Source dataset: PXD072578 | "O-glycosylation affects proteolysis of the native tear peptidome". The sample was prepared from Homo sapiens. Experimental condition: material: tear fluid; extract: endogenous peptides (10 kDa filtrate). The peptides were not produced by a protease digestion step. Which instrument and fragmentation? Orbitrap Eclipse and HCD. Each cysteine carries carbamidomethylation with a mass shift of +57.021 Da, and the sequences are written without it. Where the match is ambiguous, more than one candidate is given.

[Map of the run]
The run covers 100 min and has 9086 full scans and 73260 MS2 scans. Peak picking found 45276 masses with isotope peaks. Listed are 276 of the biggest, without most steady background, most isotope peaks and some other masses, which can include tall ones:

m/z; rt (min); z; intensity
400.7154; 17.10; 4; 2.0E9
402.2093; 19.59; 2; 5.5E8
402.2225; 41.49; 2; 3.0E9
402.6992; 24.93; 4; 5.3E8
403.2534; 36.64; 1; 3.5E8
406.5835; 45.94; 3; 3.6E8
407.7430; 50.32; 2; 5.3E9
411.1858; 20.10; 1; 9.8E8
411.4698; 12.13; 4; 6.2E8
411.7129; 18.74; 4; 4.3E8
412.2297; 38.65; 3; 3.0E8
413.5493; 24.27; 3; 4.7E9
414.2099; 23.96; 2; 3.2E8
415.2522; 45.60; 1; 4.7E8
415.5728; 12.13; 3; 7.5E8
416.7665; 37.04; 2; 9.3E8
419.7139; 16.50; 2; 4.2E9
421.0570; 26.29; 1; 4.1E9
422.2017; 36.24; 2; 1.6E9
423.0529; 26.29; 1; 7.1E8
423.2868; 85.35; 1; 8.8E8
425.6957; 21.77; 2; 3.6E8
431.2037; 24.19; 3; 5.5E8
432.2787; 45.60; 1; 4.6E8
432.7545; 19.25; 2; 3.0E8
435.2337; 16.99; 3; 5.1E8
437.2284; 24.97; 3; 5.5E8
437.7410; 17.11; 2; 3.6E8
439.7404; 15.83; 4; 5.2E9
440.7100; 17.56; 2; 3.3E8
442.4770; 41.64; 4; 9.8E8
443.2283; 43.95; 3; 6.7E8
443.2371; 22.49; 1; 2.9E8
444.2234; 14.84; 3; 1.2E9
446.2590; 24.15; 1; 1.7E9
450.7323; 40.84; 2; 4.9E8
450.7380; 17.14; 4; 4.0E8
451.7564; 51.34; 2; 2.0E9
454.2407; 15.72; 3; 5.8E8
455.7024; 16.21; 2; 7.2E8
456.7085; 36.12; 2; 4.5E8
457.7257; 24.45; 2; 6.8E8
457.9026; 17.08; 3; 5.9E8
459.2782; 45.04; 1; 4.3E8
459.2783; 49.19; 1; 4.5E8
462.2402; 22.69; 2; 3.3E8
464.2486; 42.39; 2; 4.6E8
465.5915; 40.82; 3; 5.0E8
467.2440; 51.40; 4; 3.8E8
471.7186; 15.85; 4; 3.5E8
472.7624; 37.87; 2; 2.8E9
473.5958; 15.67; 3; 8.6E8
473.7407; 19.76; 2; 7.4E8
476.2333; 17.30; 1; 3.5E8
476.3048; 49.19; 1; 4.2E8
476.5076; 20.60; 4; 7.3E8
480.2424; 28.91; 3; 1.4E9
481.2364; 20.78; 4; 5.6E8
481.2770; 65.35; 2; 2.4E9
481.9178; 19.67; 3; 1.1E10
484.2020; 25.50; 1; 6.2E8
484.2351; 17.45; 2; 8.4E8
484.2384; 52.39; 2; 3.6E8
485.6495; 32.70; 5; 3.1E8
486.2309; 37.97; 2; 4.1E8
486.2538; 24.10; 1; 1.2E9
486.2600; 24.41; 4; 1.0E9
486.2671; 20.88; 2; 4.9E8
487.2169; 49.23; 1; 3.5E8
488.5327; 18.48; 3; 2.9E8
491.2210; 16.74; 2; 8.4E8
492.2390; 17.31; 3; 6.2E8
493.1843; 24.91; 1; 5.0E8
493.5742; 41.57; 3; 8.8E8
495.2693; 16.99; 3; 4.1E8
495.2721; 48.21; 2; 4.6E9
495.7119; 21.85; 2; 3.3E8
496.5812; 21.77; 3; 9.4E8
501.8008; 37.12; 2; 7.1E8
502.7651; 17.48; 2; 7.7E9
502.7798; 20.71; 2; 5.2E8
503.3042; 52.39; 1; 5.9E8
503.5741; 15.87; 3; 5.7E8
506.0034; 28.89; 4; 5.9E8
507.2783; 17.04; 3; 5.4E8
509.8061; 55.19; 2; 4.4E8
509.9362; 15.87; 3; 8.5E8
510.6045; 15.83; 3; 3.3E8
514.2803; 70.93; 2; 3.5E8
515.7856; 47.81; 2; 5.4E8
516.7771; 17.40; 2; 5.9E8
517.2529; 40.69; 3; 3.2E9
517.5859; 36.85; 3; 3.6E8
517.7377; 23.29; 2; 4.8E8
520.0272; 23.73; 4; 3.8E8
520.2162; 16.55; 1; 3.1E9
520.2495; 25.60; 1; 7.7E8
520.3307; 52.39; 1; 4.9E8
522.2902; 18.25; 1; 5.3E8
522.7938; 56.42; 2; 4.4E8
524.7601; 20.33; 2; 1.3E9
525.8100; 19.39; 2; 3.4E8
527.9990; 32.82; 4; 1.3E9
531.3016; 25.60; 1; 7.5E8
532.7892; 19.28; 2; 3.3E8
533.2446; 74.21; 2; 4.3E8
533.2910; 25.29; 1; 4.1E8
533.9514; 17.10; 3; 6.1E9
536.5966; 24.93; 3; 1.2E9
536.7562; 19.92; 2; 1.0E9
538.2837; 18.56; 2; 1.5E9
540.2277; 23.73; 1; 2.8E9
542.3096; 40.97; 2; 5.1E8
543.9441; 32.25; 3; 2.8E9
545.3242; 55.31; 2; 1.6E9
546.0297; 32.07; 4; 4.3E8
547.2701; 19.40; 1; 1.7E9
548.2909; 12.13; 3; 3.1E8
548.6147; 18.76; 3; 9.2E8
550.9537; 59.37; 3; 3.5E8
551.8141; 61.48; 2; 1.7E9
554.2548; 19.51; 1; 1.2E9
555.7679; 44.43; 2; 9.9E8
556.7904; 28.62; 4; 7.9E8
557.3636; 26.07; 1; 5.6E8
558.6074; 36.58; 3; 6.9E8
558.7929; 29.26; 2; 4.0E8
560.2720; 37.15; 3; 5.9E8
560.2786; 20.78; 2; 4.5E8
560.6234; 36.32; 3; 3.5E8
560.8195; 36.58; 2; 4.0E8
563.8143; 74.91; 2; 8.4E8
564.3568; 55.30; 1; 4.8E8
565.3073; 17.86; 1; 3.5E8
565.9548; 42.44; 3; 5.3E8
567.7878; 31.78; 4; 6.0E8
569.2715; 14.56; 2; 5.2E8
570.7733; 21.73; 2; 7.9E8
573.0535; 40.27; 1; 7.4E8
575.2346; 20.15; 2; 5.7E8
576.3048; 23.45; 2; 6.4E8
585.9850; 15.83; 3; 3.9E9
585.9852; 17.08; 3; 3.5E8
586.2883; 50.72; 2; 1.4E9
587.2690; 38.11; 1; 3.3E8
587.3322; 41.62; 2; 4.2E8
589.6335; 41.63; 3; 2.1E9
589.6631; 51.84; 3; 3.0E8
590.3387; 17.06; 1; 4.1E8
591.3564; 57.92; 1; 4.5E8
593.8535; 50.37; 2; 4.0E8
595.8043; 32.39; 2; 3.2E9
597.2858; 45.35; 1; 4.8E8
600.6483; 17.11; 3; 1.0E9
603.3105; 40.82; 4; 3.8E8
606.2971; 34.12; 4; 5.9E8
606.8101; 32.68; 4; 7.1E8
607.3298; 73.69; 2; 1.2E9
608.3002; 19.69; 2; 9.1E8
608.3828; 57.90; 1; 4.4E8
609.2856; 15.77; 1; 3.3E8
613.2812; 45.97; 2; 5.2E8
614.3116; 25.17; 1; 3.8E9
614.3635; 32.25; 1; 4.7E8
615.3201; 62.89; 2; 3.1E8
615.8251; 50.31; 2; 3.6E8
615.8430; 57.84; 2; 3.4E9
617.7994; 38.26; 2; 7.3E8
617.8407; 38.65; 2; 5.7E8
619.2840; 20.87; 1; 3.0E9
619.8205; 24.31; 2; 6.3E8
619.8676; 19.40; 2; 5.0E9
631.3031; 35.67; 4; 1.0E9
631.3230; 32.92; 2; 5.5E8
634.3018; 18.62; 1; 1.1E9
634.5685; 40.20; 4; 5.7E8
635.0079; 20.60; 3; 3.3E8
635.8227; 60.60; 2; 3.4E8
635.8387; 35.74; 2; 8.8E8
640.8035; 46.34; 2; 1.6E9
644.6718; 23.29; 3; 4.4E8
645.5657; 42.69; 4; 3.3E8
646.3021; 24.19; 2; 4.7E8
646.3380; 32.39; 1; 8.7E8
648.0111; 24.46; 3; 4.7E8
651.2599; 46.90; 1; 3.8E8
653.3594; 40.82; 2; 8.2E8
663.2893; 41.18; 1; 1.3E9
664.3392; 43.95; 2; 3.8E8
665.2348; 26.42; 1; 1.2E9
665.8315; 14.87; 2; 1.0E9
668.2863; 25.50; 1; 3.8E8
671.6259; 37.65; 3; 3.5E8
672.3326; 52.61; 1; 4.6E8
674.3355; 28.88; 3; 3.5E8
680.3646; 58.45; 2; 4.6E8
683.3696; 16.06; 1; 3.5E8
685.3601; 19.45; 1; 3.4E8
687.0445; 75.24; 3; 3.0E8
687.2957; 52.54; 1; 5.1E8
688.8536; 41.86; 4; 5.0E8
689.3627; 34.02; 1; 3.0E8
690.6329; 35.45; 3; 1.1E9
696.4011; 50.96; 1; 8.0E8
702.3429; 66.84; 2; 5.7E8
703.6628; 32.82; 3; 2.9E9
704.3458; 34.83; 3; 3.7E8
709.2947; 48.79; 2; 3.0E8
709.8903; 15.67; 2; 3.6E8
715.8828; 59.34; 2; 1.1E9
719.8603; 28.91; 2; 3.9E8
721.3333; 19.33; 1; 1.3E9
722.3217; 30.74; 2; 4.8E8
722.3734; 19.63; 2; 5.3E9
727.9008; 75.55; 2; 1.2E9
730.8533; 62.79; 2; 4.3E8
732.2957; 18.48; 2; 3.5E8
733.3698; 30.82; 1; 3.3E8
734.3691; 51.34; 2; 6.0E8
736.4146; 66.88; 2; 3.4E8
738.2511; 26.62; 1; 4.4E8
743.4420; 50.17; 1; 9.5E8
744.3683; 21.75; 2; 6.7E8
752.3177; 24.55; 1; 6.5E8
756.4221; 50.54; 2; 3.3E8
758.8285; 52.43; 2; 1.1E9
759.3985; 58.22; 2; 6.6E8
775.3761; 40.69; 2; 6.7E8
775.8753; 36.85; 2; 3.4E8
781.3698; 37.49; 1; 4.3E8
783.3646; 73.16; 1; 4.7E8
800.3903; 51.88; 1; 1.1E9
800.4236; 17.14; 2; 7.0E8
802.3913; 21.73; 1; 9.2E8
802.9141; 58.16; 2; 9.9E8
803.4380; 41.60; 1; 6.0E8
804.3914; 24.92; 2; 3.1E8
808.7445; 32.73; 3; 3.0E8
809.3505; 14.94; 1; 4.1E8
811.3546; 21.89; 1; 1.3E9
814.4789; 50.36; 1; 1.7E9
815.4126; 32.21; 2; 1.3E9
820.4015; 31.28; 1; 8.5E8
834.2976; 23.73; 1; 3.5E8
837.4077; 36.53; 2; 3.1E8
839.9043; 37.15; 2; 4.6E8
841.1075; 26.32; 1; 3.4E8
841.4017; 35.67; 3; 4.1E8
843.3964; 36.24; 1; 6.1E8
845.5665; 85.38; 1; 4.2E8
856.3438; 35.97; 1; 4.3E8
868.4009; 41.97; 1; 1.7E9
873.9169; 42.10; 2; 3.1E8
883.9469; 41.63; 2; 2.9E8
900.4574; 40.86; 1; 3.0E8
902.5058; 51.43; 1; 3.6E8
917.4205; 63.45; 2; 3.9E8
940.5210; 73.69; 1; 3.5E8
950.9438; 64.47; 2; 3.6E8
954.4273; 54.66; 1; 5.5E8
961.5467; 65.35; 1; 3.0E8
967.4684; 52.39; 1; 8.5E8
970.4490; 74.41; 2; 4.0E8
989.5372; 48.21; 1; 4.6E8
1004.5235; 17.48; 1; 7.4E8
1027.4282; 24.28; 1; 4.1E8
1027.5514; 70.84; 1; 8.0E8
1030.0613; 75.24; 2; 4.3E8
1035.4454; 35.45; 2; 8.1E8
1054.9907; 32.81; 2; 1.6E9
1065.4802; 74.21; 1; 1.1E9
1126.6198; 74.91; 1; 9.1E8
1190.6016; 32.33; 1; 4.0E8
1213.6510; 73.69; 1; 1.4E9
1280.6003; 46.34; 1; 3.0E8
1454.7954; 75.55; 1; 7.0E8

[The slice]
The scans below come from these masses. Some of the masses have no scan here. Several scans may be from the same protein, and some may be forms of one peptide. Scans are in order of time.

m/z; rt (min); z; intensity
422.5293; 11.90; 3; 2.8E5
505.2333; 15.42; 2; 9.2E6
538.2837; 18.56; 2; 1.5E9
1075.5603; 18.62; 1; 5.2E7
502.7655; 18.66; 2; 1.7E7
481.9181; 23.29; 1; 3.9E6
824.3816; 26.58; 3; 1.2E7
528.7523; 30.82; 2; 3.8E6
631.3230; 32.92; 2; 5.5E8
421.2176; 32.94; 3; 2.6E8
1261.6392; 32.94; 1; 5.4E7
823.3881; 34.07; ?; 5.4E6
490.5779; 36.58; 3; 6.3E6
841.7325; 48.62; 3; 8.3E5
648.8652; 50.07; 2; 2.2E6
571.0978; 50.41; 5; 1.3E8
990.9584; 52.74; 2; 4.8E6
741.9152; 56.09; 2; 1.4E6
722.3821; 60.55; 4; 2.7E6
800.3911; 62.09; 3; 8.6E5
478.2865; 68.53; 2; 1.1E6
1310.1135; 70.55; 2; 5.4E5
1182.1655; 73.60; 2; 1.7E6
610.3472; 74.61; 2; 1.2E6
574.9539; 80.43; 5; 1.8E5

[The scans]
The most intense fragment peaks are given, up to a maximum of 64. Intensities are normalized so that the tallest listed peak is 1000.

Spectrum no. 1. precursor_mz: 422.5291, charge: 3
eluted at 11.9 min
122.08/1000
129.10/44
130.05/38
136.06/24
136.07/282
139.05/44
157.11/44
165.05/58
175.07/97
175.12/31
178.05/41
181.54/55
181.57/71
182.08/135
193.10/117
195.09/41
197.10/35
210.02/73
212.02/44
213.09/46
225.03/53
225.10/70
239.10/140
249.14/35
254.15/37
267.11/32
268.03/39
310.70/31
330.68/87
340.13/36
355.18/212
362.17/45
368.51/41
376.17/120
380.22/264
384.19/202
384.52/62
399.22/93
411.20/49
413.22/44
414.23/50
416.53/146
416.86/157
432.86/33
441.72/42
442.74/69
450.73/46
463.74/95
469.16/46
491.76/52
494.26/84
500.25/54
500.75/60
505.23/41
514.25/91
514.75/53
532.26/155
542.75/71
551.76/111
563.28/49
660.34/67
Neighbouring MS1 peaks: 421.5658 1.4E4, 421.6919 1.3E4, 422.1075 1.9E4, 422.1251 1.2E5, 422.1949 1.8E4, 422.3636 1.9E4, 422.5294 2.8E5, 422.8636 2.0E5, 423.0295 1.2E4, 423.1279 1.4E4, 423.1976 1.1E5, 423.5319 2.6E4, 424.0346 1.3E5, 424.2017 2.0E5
Proposed sequence: DSHEKRHHGY
Conf.: 99%
Lower-ranked matches: none in contention
From: Histatin-1 (HTN1, P15515)
Fragment annotation:
* 136.07 = Y immonium
* 175.07 = a2
* 182.08 = y1
* 239.10 = y2
* 340.13 = b3
* 355.18 = y8+++
* 376.17 = y3
* 384.19 = y9+++
* 399.22 = y6++
* 416.53 = parent-H2O+++
* 416.86 = parent-NH3+++
* 463.74 = y7++
* 469.16 = b4
* 514.25 = b8++
* 532.26 = y8++
* 542.75 = b9++

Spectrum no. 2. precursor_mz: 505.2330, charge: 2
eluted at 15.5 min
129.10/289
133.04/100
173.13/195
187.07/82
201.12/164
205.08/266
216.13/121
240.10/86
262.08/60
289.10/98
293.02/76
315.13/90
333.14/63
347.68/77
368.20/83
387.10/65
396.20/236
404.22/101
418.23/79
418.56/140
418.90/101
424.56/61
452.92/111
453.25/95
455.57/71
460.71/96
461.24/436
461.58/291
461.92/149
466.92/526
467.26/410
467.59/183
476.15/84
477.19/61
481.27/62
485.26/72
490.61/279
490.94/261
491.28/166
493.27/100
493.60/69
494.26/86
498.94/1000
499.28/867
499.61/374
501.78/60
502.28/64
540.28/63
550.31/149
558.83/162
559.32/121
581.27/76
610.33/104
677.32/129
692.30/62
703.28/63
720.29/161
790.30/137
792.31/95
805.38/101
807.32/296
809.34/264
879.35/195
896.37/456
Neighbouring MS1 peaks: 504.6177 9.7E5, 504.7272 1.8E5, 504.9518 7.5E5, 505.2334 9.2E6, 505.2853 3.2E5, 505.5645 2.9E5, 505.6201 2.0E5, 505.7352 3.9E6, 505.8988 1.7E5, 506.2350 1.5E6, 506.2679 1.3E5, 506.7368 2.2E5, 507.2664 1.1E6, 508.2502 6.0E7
Proposed sequence: LSKSTCQDA
Conf.: 99%
Lower-ranked matches: none in contention
From: Cystatin-C (CST3, P01034)
Fragment annotation:
* 133.04 = C(cam) immonium
* 173.13 = a2
* 187.07 = y2-H2O
* 201.12 = b2
* 205.08 = y2
* 315.13 = y3-H2O
* 333.14 = y3
* 460.71 = b8++
* 476.15 = y4-NH3
* 499.28 = b5-H2O
* 677.32 = b6
* 792.31 = y7-NH3
* 805.38 = b7
* 809.34 = y7
* 879.35 = y8-NH3
* 896.37 = y8

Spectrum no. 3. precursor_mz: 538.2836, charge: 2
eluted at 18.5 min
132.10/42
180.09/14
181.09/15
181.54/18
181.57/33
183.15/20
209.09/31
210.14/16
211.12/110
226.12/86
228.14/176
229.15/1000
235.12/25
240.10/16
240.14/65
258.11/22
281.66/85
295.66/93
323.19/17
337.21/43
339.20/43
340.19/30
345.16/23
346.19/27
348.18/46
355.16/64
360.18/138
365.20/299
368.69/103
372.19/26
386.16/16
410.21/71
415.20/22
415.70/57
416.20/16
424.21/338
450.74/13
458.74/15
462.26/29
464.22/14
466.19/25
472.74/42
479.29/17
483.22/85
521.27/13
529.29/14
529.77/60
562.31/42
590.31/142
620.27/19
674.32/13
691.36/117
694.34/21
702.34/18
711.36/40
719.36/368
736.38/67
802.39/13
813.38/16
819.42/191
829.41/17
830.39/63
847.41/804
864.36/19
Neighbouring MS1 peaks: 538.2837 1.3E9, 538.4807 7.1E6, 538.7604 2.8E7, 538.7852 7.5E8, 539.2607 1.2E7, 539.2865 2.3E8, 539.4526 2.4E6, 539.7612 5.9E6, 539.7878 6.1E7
Proposed sequence: ARHPQEQPL
Conf.: 99%
Lower-ranked matches: none in contention
From: Proline-rich protein 4 (PRR4, Q16378)
Fragment annotation:
* 132.10 = y1
* 210.14 = b2-H2O
* 211.12 = b2-NH3
* 226.12 = internal-PQ
* 228.14 = b2
* 229.15 = y2
* 235.12 = internal-HP
* 240.10 = internal-QE-H2O
* 258.11 = internal-QE
* 295.66 = b5++
* 337.21 = a3
* 339.20 = y3-H2O
* 340.19 = y3-NH3
* 348.18 = b3-NH3
* 355.16 = internal-PQE
* 360.18 = b6++
* 365.20 = b3
* 415.20 = b7-H2O++
* 415.70 = b7-NH3++
* 416.20 = y7-NH3++
* 424.21 = b7++
* 462.26 = b4
* 464.22 = b8-NH3++
* 472.74 = b8++
* 483.22 = internal-PQEQ
* 529.29 = parent-H2O++
* 529.77 = parent-NH3++
* 562.31 = a5
* 590.31 = b5
* 691.36 = a6
* 694.34 = y6-NH3
* 711.36 = y6
* 719.36 = b6
* 819.42 = a7
* 829.41 = b7-H2O
* 830.39 = b7-NH3
* 847.41 = b7

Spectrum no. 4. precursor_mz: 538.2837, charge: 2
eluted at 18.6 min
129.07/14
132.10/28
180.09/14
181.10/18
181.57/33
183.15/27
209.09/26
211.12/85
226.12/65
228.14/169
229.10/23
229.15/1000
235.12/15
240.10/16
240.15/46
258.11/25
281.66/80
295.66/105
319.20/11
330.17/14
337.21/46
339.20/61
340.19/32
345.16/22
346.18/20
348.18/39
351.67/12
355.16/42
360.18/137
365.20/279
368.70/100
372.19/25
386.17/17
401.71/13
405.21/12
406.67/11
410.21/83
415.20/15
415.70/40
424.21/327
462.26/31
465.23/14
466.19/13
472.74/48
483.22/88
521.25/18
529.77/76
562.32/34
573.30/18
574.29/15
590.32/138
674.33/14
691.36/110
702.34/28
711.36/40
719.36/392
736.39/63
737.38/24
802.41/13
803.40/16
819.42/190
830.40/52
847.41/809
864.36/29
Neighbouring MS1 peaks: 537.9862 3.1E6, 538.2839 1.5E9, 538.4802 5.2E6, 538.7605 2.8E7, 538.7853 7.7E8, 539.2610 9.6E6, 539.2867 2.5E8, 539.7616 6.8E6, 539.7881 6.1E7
Same precursor as scan 3 and at about the same time. Shared peaks include that scan's b6, b6++, b7, b7++, b8++, y1, y2 and y6.
Proposed sequence: ARHPQEQPL
Conf.: 99%
Lower-ranked matches: none in contention
From: Proline-rich protein 4 (PRR4, Q16378)
Fragment annotation:
* 132.10 = y1
* 211.12 = b2-NH3
* 226.12 = internal-PQ
* 228.14 = b2
* 229.15 = y2
* 235.12 = internal-HP
* 240.10 = internal-QE-H2O
* 258.11 = internal-QE
* 295.66 = b5++
* 337.21 = a3
* 339.20 = y3-H2O
* 348.18 = b3-NH3
* 355.16 = internal-PQE
* 360.18 = b6++
* 365.20 = b3
* 424.21 = b7++
* 462.26 = b4
* 472.74 = b8++
* 483.22 = internal-PQEQ
* 529.77 = parent-NH3++
* 562.32 = a5
* 573.30 = b5-NH3
* 590.32 = b5
* 691.36 = a6
* 702.34 = b6-NH3
* 711.36 = y6
* 719.36 = b6
* 819.42 = a7
* 830.40 = b7-NH3
* 847.41 = b7

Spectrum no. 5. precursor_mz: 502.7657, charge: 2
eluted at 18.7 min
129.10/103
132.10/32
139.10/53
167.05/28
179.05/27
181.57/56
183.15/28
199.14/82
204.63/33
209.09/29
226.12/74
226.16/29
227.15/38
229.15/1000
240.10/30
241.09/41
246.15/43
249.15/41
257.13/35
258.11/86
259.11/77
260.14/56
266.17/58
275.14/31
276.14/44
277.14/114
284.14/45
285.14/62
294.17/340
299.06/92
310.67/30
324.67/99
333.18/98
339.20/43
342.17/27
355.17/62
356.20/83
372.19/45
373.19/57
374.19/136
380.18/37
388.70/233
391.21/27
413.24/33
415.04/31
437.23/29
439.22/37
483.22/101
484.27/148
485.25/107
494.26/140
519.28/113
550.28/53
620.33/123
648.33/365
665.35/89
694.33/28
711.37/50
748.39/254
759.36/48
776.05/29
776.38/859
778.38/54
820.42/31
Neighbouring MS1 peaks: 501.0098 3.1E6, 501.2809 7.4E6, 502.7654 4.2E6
Compared with scan 3, this peptide measures about 71.04 Da lighter. Shared peaks include that scan's y1, y2 and y6. Shifted by that mass, divided by the ion's charge: scan 3's b3 to 294.17 (b2 here), b4 to 391.21 (b3 here), b5 to 519.28 (b4 here), b5++ to 260.14 (b4++ here), b6 to 648.33 (b5 here).
Proposed sequence: RHPQEQPL
Conf.: 99%
Lower-ranked matches: none in contention
From: Proline-rich protein 4 (PRR4, Q16378)
Fragment annotation:
* 132.10 = y1
* 226.12 = internal-PQ
* 229.15 = y2
* 260.14 = b4++
* 266.17 = a2
* 277.14 = b2-NH3
* 294.17 = b2
* 324.67 = b5++
* 374.19 = b3-NH3
* 380.18 = b6-NH3++
* 388.70 = b6++
* 391.21 = b3
* 437.23 = b7++
* 483.22 = internal-PQEQ
* 494.26 = parent-NH3++
* 519.28 = b4
* 620.33 = a5
* 648.33 = b5
* 694.33 = y6-NH3
* 711.37 = y6
* 748.39 = a6
* 759.36 = b6-NH3
* 776.38 = b6

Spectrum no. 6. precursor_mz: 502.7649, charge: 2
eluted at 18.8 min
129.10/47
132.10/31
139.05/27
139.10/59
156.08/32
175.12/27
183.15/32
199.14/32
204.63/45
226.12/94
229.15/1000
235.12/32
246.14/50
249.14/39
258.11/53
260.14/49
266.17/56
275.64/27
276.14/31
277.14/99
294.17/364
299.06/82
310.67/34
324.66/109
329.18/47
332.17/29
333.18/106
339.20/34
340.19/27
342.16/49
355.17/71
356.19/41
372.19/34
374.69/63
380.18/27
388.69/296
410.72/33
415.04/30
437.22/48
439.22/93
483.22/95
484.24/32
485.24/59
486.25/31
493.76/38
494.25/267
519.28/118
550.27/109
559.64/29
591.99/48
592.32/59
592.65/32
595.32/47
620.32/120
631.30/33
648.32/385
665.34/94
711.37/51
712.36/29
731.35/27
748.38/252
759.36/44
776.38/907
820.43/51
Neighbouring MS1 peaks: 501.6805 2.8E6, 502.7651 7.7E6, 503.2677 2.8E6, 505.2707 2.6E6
Same precursor as scan 5 and at about the same time. The peaks in common include that scan's b5, b5++, b6, b6++, b7++, y1, y2 and y6.
Proposed sequence: RHPQEQPL
Conf.: 99%
Lower-ranked matches: none in contention
From: Proline-rich protein 4 (PRR4, Q16378)
Fragment annotation:
* 132.10 = y1
* 226.12 = internal-PQ
* 229.15 = y2
* 235.12 = internal-HP
* 258.11 = internal-QE
* 260.14 = b4++
* 266.17 = a2
* 277.14 = b2-NH3
* 294.17 = b2
* 324.66 = b5++
* 339.20 = y3-H2O
* 380.18 = b6-NH3++
* 388.69 = b6++
* 437.22 = b7++
* 483.22 = internal-PQEQ
* 486.25 = y4
* 493.76 = parent-H2O++
* 494.25 = parent-NH3++
* 519.28 = b4
* 620.32 = a5
* 648.32 = b5
* 711.37 = y6
* 748.38 = a6
* 776.38 = b6

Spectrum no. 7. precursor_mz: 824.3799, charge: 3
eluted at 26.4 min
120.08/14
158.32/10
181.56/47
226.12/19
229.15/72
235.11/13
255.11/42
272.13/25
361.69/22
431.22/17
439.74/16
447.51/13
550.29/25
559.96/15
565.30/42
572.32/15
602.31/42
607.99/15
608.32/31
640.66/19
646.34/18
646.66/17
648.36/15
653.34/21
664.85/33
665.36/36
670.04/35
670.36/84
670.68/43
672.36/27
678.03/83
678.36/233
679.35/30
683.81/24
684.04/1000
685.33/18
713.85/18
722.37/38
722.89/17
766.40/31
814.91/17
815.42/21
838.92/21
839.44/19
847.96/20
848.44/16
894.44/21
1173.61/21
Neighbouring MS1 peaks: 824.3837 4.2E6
Proposed sequence: unassigned

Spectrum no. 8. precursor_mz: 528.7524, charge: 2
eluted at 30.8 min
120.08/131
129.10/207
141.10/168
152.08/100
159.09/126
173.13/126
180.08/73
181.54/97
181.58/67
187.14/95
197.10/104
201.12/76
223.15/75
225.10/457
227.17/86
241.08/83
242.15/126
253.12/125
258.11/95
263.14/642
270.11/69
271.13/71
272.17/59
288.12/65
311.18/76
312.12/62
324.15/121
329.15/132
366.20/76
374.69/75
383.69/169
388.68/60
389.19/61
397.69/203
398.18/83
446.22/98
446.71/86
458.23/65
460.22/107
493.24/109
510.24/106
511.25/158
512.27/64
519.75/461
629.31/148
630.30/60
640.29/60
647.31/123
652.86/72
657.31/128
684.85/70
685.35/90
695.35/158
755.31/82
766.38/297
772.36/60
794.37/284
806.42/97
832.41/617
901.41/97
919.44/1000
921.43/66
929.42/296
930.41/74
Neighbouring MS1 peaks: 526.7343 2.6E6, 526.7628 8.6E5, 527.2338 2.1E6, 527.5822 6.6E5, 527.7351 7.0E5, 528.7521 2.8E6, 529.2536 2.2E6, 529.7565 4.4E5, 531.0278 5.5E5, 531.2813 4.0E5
Proposed sequence: HSHREFPF
Conf.: 90%
Lower-ranked matches: none in contention
From: Histatin-1 (HTN1, P15515)
Fragment annotation:
* 120.08 = F immonium
* 197.10 = a2
* 225.10 = b2
* 263.14 = y2
* 324.15 = b5++
* 388.68 = b6-H2O++
* 389.19 = b6-H2O++ M+1
* 397.69 = b6++
* 446.22 = b7++
* 460.22 = y7++
* 510.24 = internal-SHRE
* 519.75 = parent-H2O++
* 695.35 = y5
* 766.38 = a6
* 794.37 = b6
* 832.41 = y6
* 919.44 = y7

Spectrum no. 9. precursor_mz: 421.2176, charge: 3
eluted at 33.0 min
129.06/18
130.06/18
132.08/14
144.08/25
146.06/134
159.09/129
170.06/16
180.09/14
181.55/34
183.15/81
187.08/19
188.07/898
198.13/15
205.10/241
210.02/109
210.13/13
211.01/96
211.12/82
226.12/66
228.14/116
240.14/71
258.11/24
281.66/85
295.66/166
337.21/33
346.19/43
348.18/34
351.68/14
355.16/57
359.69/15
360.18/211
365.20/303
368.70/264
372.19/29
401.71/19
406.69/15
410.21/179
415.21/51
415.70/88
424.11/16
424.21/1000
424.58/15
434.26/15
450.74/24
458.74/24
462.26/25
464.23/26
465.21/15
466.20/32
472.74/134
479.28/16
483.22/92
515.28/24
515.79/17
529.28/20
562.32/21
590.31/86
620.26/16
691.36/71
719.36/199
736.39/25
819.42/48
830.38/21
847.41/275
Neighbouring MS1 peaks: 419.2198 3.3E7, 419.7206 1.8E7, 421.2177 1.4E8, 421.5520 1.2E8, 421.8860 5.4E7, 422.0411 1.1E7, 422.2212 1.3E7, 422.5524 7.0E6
Relative to scan 4, this peptide measures about 186.08 Da heavier. Recurring here: scan 4's b4, b5, b5++, b6, b6++, b7, b7++ and b8++.
Proposed sequence: ARHPQEQPLW
Conf.: 99%
Lower-ranked matches: none in contention
From: Proline-rich protein 4 (PRR4, Q16378)
Fragment annotation:
* 159.09 = W immonium
* 187.08 = y1-H2O
* 205.10 = y1
* 210.13 = b2-H2O
* 211.12 = b2-NH3
* 226.12 = internal-PQ
* 228.14 = b2
* 258.11 = internal-QE
* 295.66 = b5++
* 337.21 = a3
* 348.18 = b3-NH3
* 355.16 = internal-PQE
* 360.18 = b6++
* 365.20 = b3
* 415.21 = b7-H2O++
* 415.70 = b7-NH3++
* 424.21 = b7++
* 434.26 = a4
* 462.26 = b4
* 464.23 = b8-NH3++
* 472.74 = b8++
* 483.22 = internal-PQEQ
* 529.28 = b9++
* 562.32 = a5
* 590.31 = b5
* 691.36 = a6
* 719.36 = b6
* 819.42 = a7
* 830.38 = b7-NH3
* 847.41 = b7

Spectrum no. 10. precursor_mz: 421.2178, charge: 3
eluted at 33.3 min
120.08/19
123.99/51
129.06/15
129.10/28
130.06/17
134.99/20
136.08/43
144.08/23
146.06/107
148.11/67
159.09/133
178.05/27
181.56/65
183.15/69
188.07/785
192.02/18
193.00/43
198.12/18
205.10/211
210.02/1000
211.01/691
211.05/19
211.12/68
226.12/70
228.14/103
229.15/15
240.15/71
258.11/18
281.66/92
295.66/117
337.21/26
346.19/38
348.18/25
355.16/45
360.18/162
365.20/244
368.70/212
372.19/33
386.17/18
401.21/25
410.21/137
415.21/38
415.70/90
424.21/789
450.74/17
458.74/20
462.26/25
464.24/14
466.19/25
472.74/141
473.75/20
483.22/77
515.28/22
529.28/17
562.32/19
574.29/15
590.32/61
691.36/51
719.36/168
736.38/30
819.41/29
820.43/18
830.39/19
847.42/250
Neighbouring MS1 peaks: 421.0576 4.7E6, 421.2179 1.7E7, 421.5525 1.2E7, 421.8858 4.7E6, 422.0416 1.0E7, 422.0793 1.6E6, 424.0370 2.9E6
The same precursor as scan 9 and at about the same time. The peaks in common include scan 9's b5++, b6, b6++, b7, b7++, b8++, b9++ and y1.
Proposed sequence: ARHPQEQPLW
Conf.: 99%
Lower-ranked matches: none in contention
From: Proline-rich protein 4 (PRR4, Q16378)
Fragment annotation:
* 159.09 = W immonium
* 205.10 = y1
* 211.12 = b2-NH3
* 228.14 = b2
* 295.66 = b5++
* 337.21 = a3
* 348.18 = b3-NH3
* 355.16 = internal-PQE
* 360.18 = b6++
* 365.20 = b3
* 386.17 = internal-QEQ
* 415.21 = b7-H2O++
* 415.70 = b7-NH3++
* 424.21 = b7++
* 462.26 = b4
* 472.74 = b8++
* 529.28 = b9++
* 562.32 = a5
* 590.32 = b5
* 719.36 = b6
* 830.39 = b7-NH3
* 847.42 = b7

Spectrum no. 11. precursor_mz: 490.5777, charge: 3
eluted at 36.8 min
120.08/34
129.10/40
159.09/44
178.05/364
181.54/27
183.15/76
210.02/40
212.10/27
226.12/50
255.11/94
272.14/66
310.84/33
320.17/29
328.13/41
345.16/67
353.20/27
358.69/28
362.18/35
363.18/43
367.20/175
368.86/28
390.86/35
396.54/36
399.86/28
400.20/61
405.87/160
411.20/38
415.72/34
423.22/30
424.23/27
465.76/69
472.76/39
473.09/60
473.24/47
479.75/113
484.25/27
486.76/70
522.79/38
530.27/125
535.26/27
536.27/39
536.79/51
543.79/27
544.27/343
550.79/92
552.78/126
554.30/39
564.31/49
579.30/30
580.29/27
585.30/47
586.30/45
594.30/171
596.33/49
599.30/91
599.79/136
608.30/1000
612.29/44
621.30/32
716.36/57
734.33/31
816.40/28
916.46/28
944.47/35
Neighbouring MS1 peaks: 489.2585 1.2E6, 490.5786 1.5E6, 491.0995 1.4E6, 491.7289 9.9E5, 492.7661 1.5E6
Proposed sequence: unknown

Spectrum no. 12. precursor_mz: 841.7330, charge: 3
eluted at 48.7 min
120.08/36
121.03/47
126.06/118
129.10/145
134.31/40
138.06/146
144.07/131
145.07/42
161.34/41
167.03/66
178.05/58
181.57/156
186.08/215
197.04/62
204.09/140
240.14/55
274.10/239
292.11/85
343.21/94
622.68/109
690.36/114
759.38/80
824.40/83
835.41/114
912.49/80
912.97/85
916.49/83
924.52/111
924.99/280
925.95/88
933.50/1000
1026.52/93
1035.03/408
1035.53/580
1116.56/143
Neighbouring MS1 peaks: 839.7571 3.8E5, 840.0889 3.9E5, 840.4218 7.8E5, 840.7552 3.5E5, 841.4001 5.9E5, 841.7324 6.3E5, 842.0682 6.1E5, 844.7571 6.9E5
Proposed sequence: unidentified

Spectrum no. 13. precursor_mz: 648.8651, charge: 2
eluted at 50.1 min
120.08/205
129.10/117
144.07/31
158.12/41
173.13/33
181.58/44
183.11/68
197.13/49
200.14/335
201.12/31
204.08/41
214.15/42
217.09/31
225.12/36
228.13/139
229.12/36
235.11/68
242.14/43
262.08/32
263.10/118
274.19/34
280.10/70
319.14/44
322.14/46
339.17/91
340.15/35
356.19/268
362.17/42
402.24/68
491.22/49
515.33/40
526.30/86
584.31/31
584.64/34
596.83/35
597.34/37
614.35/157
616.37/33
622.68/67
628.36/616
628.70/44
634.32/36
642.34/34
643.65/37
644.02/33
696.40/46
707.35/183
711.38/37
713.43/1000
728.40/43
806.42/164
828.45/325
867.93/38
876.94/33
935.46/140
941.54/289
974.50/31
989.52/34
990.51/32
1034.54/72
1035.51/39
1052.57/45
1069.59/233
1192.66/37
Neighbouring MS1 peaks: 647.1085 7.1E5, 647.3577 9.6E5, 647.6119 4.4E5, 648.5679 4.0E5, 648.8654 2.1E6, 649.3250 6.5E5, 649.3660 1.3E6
Proposed sequence: NLQIDPTIQRV
Conf.: 99%
Lower-ranked matches: none in contention
From: Keratin, type II cytoskeletal 6A (KRT6A, P02538) (or a close relative), a common contaminant
Fragment annotation:
* 200.14 = a2
* 228.13 = b2
* 229.12 = internal-ID
* 274.19 = y2
* 339.17 = b3-NH3
* 356.19 = b3
* 402.24 = y3
* 515.33 = y4
* 526.30 = y9-H2O++
* 584.31 = b5
* 616.37 = y5
* 696.40 = y6-NH3
* 713.43 = y6
* 828.45 = y7
* 941.54 = y8
* 1052.57 = y9-NH3
* 1069.59 = y9

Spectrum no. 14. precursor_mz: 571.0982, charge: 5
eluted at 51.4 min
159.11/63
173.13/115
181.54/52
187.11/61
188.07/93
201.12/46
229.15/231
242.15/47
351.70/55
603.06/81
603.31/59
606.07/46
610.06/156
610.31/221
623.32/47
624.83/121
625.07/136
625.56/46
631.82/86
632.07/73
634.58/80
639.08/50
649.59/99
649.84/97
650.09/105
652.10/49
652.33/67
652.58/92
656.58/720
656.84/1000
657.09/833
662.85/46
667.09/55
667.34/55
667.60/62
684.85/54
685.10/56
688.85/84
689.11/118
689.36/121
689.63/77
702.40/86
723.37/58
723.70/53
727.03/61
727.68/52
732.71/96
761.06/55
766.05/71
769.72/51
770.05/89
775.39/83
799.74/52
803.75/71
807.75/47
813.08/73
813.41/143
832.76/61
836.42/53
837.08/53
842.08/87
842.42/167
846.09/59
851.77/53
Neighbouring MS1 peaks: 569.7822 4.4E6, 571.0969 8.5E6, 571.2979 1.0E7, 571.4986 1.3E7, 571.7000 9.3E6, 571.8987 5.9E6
Proposed sequence: unknown

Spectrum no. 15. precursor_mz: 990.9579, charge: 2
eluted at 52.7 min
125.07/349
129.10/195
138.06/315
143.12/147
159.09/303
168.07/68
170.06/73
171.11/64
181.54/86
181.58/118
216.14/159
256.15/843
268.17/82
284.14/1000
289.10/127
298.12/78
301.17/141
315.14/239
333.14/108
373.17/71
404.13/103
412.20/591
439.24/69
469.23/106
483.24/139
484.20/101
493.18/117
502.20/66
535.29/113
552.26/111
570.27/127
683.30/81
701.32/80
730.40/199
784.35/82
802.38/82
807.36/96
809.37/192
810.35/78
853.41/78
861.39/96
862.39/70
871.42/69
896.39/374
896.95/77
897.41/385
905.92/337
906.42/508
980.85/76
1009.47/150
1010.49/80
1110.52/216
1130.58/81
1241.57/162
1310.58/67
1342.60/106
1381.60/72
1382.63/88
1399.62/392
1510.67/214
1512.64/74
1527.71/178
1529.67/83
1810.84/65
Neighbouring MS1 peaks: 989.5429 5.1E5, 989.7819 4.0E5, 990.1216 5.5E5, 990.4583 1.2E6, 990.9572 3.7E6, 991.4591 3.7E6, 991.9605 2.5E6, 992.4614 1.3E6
Proposed sequence: AVPWQGTMTLSKSTCQDA
Conf.: 99%
Lower-ranked matches: none in contention
From: Cystatin-C (CST3, P01034)
Fragment annotation:
* 143.12 = a2
* 159.09 = W immonium
* 171.11 = b2
* 268.17 = b3
* 333.14 = y3
* 404.13 = internal-CQD
* 412.20 = internal-PWQ
* 469.23 = internal-PWQG
* 493.18 = y4
* 570.27 = internal-PWQGT
* 809.37 = y7
* 853.41 = b8-H2O
* 871.42 = b8
* 896.39 = y8
* 897.41 = y16-NH3++
* 905.92 = y16++
* 906.42 = y16++ M+1
* 1009.47 = y9
* 1110.52 = y10
* 1241.57 = y11
* 1342.60 = y12
* 1381.60 = y13-H2O
* 1399.62 = y13
* 1510.67 = y14-NH3
* 1527.71 = y14
* 1810.84 = y16

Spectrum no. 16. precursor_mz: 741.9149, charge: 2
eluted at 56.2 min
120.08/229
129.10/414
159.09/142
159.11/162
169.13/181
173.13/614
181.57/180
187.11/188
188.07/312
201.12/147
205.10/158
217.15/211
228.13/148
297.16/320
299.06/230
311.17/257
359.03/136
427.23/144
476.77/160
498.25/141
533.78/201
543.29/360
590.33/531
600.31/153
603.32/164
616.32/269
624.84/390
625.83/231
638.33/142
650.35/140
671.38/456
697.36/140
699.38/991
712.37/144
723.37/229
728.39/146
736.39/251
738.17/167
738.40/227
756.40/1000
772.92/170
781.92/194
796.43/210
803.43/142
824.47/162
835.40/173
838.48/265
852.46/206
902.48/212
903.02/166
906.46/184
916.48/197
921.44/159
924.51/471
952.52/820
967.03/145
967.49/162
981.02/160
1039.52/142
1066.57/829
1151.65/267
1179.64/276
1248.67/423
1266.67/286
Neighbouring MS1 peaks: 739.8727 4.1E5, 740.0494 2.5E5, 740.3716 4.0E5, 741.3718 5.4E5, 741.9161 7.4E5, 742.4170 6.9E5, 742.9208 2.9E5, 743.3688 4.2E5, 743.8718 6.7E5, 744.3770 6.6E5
Proposed sequence: RLSGEGVGPVNISVV
Conf.: 99%
Lower-ranked matches: none in contention
From: Keratin, type II cytoskeletal 5 (KRT5, P13647) (or a close relative), a common contaminant
Fragment annotation:
* 159.11 = internal-SV-CO
* 173.13 = internal-LS-CO
* 187.11 = internal-SV
* 201.12 = internal-LS
* 217.15 = y2
* 228.13 = internal-NI
* 311.17 = internal-PVN
* 427.23 = b9++
* 476.77 = b10++
* 533.78 = b11++
* 543.29 = b5
* 590.33 = b12++
* 600.31 = b6
* 624.84 = b13-H2O++
* 671.38 = a7
* 699.38 = b7
* 738.40 = b8-H2O
* 756.40 = b8
* 952.52 = b10
* 1066.57 = b11
* 1151.65 = a12
* 1179.64 = b12
* 1248.67 = b13-H2O
* 1266.67 = b13

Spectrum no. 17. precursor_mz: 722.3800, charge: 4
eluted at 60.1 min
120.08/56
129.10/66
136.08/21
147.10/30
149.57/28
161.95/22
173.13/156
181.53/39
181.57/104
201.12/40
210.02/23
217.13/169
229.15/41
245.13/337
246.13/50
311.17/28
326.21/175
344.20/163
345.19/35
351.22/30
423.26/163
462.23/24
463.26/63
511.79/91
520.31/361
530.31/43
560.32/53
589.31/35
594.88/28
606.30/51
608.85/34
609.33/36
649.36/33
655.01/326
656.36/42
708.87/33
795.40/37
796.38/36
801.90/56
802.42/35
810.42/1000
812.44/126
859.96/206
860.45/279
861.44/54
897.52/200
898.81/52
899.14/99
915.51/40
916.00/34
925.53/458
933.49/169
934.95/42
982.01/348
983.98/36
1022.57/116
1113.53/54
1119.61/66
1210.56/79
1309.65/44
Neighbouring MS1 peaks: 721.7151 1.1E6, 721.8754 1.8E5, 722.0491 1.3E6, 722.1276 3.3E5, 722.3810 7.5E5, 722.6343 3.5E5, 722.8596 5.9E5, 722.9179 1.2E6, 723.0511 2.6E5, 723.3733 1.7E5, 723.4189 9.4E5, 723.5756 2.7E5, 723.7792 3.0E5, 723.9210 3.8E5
Proposed sequence: none found
Some peaks fit a peptide that may have been co-isolated: RPYLPGQLPPPPL, 2+, precursor 722.92. Ions: y2 229.15, y3 326.21, y4 423.26, y5 520.31, b7 812.44, b8 925.53

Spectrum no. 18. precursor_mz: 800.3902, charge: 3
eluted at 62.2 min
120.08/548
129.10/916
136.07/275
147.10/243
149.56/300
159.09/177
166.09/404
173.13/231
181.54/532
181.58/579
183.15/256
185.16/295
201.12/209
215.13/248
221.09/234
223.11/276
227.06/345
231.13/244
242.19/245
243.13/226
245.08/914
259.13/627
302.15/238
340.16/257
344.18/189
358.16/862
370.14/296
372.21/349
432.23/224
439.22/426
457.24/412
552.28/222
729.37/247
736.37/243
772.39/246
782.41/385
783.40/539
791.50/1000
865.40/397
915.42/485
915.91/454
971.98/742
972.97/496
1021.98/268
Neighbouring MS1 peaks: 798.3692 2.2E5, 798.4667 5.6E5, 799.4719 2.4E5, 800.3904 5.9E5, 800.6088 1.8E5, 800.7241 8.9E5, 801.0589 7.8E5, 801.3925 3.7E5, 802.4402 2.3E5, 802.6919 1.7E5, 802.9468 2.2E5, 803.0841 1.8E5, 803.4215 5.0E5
Proposed sequence: EDLVLTGYQVDKNKDDELTGF
Conf.: 90%
Lower-ranked matches: none in contention
From: Cystatin-A (CSTA, P01040)
Fragment annotation:
* 120.08 = F immonium
* 136.07 = Y immonium
* 166.09 = y1
* 223.11 = y2
* 227.06 = b2-H2O
* 245.08 = b2
* 358.16 = b3
* 439.22 = b4-H2O
* 457.24 = b4
* 729.37 = b13-H2O++
* 915.42 = y16++
* 971.98 = y17++
* 972.97 = b17-H2O++

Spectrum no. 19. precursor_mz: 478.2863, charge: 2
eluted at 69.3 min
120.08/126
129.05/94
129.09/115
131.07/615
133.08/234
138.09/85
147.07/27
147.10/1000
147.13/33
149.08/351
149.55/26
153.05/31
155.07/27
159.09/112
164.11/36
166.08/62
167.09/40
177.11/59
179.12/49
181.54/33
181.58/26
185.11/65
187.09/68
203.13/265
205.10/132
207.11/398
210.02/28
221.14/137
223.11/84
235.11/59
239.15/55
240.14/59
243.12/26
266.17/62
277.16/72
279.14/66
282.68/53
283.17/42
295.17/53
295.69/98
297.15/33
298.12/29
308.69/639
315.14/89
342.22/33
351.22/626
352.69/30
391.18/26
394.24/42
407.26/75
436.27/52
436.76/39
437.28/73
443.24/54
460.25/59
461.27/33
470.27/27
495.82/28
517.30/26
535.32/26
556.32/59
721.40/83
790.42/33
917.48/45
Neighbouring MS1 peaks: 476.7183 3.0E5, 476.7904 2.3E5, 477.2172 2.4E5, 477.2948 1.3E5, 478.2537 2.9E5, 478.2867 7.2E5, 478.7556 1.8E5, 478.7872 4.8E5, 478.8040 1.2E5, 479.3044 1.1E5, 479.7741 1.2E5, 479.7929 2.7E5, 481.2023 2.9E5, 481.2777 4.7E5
Proposed sequence: unidentified

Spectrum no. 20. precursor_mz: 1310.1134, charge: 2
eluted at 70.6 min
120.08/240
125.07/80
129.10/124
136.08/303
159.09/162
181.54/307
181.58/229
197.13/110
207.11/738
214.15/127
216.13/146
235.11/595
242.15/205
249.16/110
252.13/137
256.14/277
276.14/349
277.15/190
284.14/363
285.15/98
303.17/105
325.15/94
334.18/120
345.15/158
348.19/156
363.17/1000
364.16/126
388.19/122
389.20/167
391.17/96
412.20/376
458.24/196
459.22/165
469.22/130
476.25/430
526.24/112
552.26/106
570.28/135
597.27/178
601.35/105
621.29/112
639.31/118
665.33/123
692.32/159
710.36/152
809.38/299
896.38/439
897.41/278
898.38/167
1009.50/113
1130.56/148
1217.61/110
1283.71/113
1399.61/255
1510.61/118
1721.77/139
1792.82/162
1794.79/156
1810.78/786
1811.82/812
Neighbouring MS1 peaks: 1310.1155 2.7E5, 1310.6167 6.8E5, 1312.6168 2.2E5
Proposed sequence: SFQIYAVPWQGTMTLSKSTCQDA
Conf.: 90%
Lower-ranked matches: none in contention
From: Cystatin-C (CST3, P01034)
Fragment annotation:
* 120.08 = F immonium
* 136.08 = Y immonium
* 159.09 = W immonium
* 197.13 = internal-VP
* 207.11 = a2
* 214.15 = internal-QI-CO
* 216.13 = internal-SK
* 235.11 = b2
* 242.15 = internal-QI
* 256.14 = internal-PW-CO
* 276.14 = internal-FQ
* 284.14 = internal-PW
* 345.15 = b3-H2O
* 348.19 = internal-IYA
* 363.17 = b3
* 412.20 = internal-PWQ
* 458.24 = b4-H2O
* 459.22 = b4-NH3
* 469.22 = internal-PWQG
* 476.25 = b4
* 621.29 = b5-H2O
* 639.31 = b5
* 710.36 = b6
* 896.38 = y8
* 897.41 = y16-NH3++
* 1399.61 = y13
* 1792.82 = y16-H2O
* 1810.78 = y16

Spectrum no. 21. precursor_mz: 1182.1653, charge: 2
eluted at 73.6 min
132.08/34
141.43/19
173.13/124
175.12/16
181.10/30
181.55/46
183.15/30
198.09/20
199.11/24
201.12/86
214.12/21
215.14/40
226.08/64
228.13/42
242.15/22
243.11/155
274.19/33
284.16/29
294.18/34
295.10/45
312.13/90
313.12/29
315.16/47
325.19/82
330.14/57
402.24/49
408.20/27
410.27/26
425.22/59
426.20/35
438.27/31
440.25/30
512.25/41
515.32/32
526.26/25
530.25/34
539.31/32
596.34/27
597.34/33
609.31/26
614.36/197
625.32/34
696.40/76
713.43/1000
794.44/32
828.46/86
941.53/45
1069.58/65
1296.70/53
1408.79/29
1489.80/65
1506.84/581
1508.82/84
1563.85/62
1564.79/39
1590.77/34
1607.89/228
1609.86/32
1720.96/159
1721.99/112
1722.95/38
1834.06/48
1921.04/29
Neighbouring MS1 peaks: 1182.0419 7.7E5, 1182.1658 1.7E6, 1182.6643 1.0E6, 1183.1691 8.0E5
Against scan 13, the neutral mass is about 1066.60 Da heavier. Shared peaks include scan 13's y2, y3, y4, y6, y7, y8 and y9.
Proposed sequence: TVNQSLLTPLNLQIDPTIQRV
Conf.: 99%
Lower-ranked matches: none in contention
From: Keratin, type II cytoskeletal 6A (KRT6A, P02538) (or a close relative), a common contaminant
Fragment annotation:
* 173.13 = a2
* 181.10 = internal-TP-H2O
* 199.11 = internal-TP
* 201.12 = b2
* 214.12 = internal-VN
* 215.14 = internal-LT
* 228.13 = internal-LN
* 243.11 = internal-NQ
* 274.19 = y2
* 315.16 = b3
* 330.14 = internal-NQS
* 402.24 = y3
* 425.22 = b4-H2O
* 426.20 = b4-NH3
* 438.27 = internal-PLNL
* 440.25 = internal-PTIQ
* 512.25 = b5-H2O
* 515.32 = y4
* 530.25 = b5
* 596.34 = internal-PTIQR
* 625.32 = b6-H2O
* 696.40 = y6-NH3
* 713.43 = y6
* 828.46 = y7
* 941.53 = y8
* 1069.58 = y9
* 1296.70 = y11
* 1489.80 = y13-NH3
* 1506.84 = y13
* 1607.89 = y14
* 1720.96 = y15
* 1834.06 = y16

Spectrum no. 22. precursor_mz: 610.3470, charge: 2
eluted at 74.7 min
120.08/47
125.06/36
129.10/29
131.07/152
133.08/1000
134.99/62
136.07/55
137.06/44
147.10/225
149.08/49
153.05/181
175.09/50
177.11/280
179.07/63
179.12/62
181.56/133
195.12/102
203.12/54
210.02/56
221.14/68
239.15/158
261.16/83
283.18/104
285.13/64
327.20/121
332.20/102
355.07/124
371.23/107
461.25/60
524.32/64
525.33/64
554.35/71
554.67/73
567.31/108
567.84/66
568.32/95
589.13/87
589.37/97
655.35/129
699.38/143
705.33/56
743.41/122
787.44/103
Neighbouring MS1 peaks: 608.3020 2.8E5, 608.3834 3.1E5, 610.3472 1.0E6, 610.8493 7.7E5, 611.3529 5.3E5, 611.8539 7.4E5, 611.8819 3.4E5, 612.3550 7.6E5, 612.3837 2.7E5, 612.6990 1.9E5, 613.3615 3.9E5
Proposed sequence: no peptide assigned

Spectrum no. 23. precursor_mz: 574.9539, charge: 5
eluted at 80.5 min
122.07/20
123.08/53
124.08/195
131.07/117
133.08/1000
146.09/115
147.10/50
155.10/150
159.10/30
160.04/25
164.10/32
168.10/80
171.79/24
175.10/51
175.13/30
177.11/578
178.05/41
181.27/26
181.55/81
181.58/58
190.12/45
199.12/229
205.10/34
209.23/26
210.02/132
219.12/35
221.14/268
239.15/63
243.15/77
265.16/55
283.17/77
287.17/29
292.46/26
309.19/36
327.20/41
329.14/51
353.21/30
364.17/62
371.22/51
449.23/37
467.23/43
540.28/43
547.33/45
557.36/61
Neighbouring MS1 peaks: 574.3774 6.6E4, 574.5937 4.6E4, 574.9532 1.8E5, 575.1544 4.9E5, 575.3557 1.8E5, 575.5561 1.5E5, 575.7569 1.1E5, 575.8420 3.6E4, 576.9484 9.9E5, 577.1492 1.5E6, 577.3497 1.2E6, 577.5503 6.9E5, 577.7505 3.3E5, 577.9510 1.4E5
Proposed sequence: unassigned

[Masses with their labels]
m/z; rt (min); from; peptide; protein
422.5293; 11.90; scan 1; DSHEKRHHGY; HTN1
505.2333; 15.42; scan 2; LSKSTCQDA; CST3
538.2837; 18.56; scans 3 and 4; ARHPQEQPL; PRR4
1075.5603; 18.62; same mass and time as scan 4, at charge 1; ARHPQEQPL; PRR4
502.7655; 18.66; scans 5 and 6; RHPQEQPL; PRR4
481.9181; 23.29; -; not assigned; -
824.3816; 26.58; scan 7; not assigned; -
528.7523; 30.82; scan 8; HSHREFPF; HTN1
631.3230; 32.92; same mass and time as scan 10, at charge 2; ARHPQEQPLW; PRR4
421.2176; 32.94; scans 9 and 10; ARHPQEQPLW; PRR4
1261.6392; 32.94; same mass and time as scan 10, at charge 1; ARHPQEQPLW; PRR4
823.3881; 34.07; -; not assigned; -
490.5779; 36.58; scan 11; not assigned; -
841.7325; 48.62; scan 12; not assigned; -
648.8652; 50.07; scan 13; NLQIDPTIQRV; KRT6A (or a close relative), a contaminant
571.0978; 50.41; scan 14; not assigned; -
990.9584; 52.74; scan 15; AVPWQGTMTLSKSTCQDA; CST3
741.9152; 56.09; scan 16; RLSGEGVGPVNISVV; KRT5 (or a close relative), a contaminant
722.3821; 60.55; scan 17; not assigned; -
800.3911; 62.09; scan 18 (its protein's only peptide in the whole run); EDLVLTGYQVDKNKDDELTGF; CSTA (rests on one peptide)
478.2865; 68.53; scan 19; not assigned; -
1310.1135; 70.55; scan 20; SFQIYAVPWQGTMTLSKSTCQDA; CST3
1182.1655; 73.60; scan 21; TVNQSLLTPLNLQIDPTIQRV; KRT6A (or a close relative), a contaminant
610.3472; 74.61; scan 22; not assigned; -
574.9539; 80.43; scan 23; not assigned; -

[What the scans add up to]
- Scans 1 and 8: 2 peptides of Histatin-1 (HTN1, P15515). These scans cover residues 20-29 and 38-45 of its 57 residues.
- Scans 2, 15 and 20: 3 peptides of Cystatin-C (CST3, P01034). These scans cover residues 124-146 of its 146 residues.
- Scans 3, 4, 5, 6, 9 and 10: 3 peptides of Proline-rich protein 4 (PRR4, Q16378). These scans cover residues 125-134 of its 134 residues.
- Scans 13 and 21: 2 peptides of Keratin, type II cytoskeletal 6A (KRT6A, P02538), a common contaminant. These scans cover residues 139-159 of its 564 residues.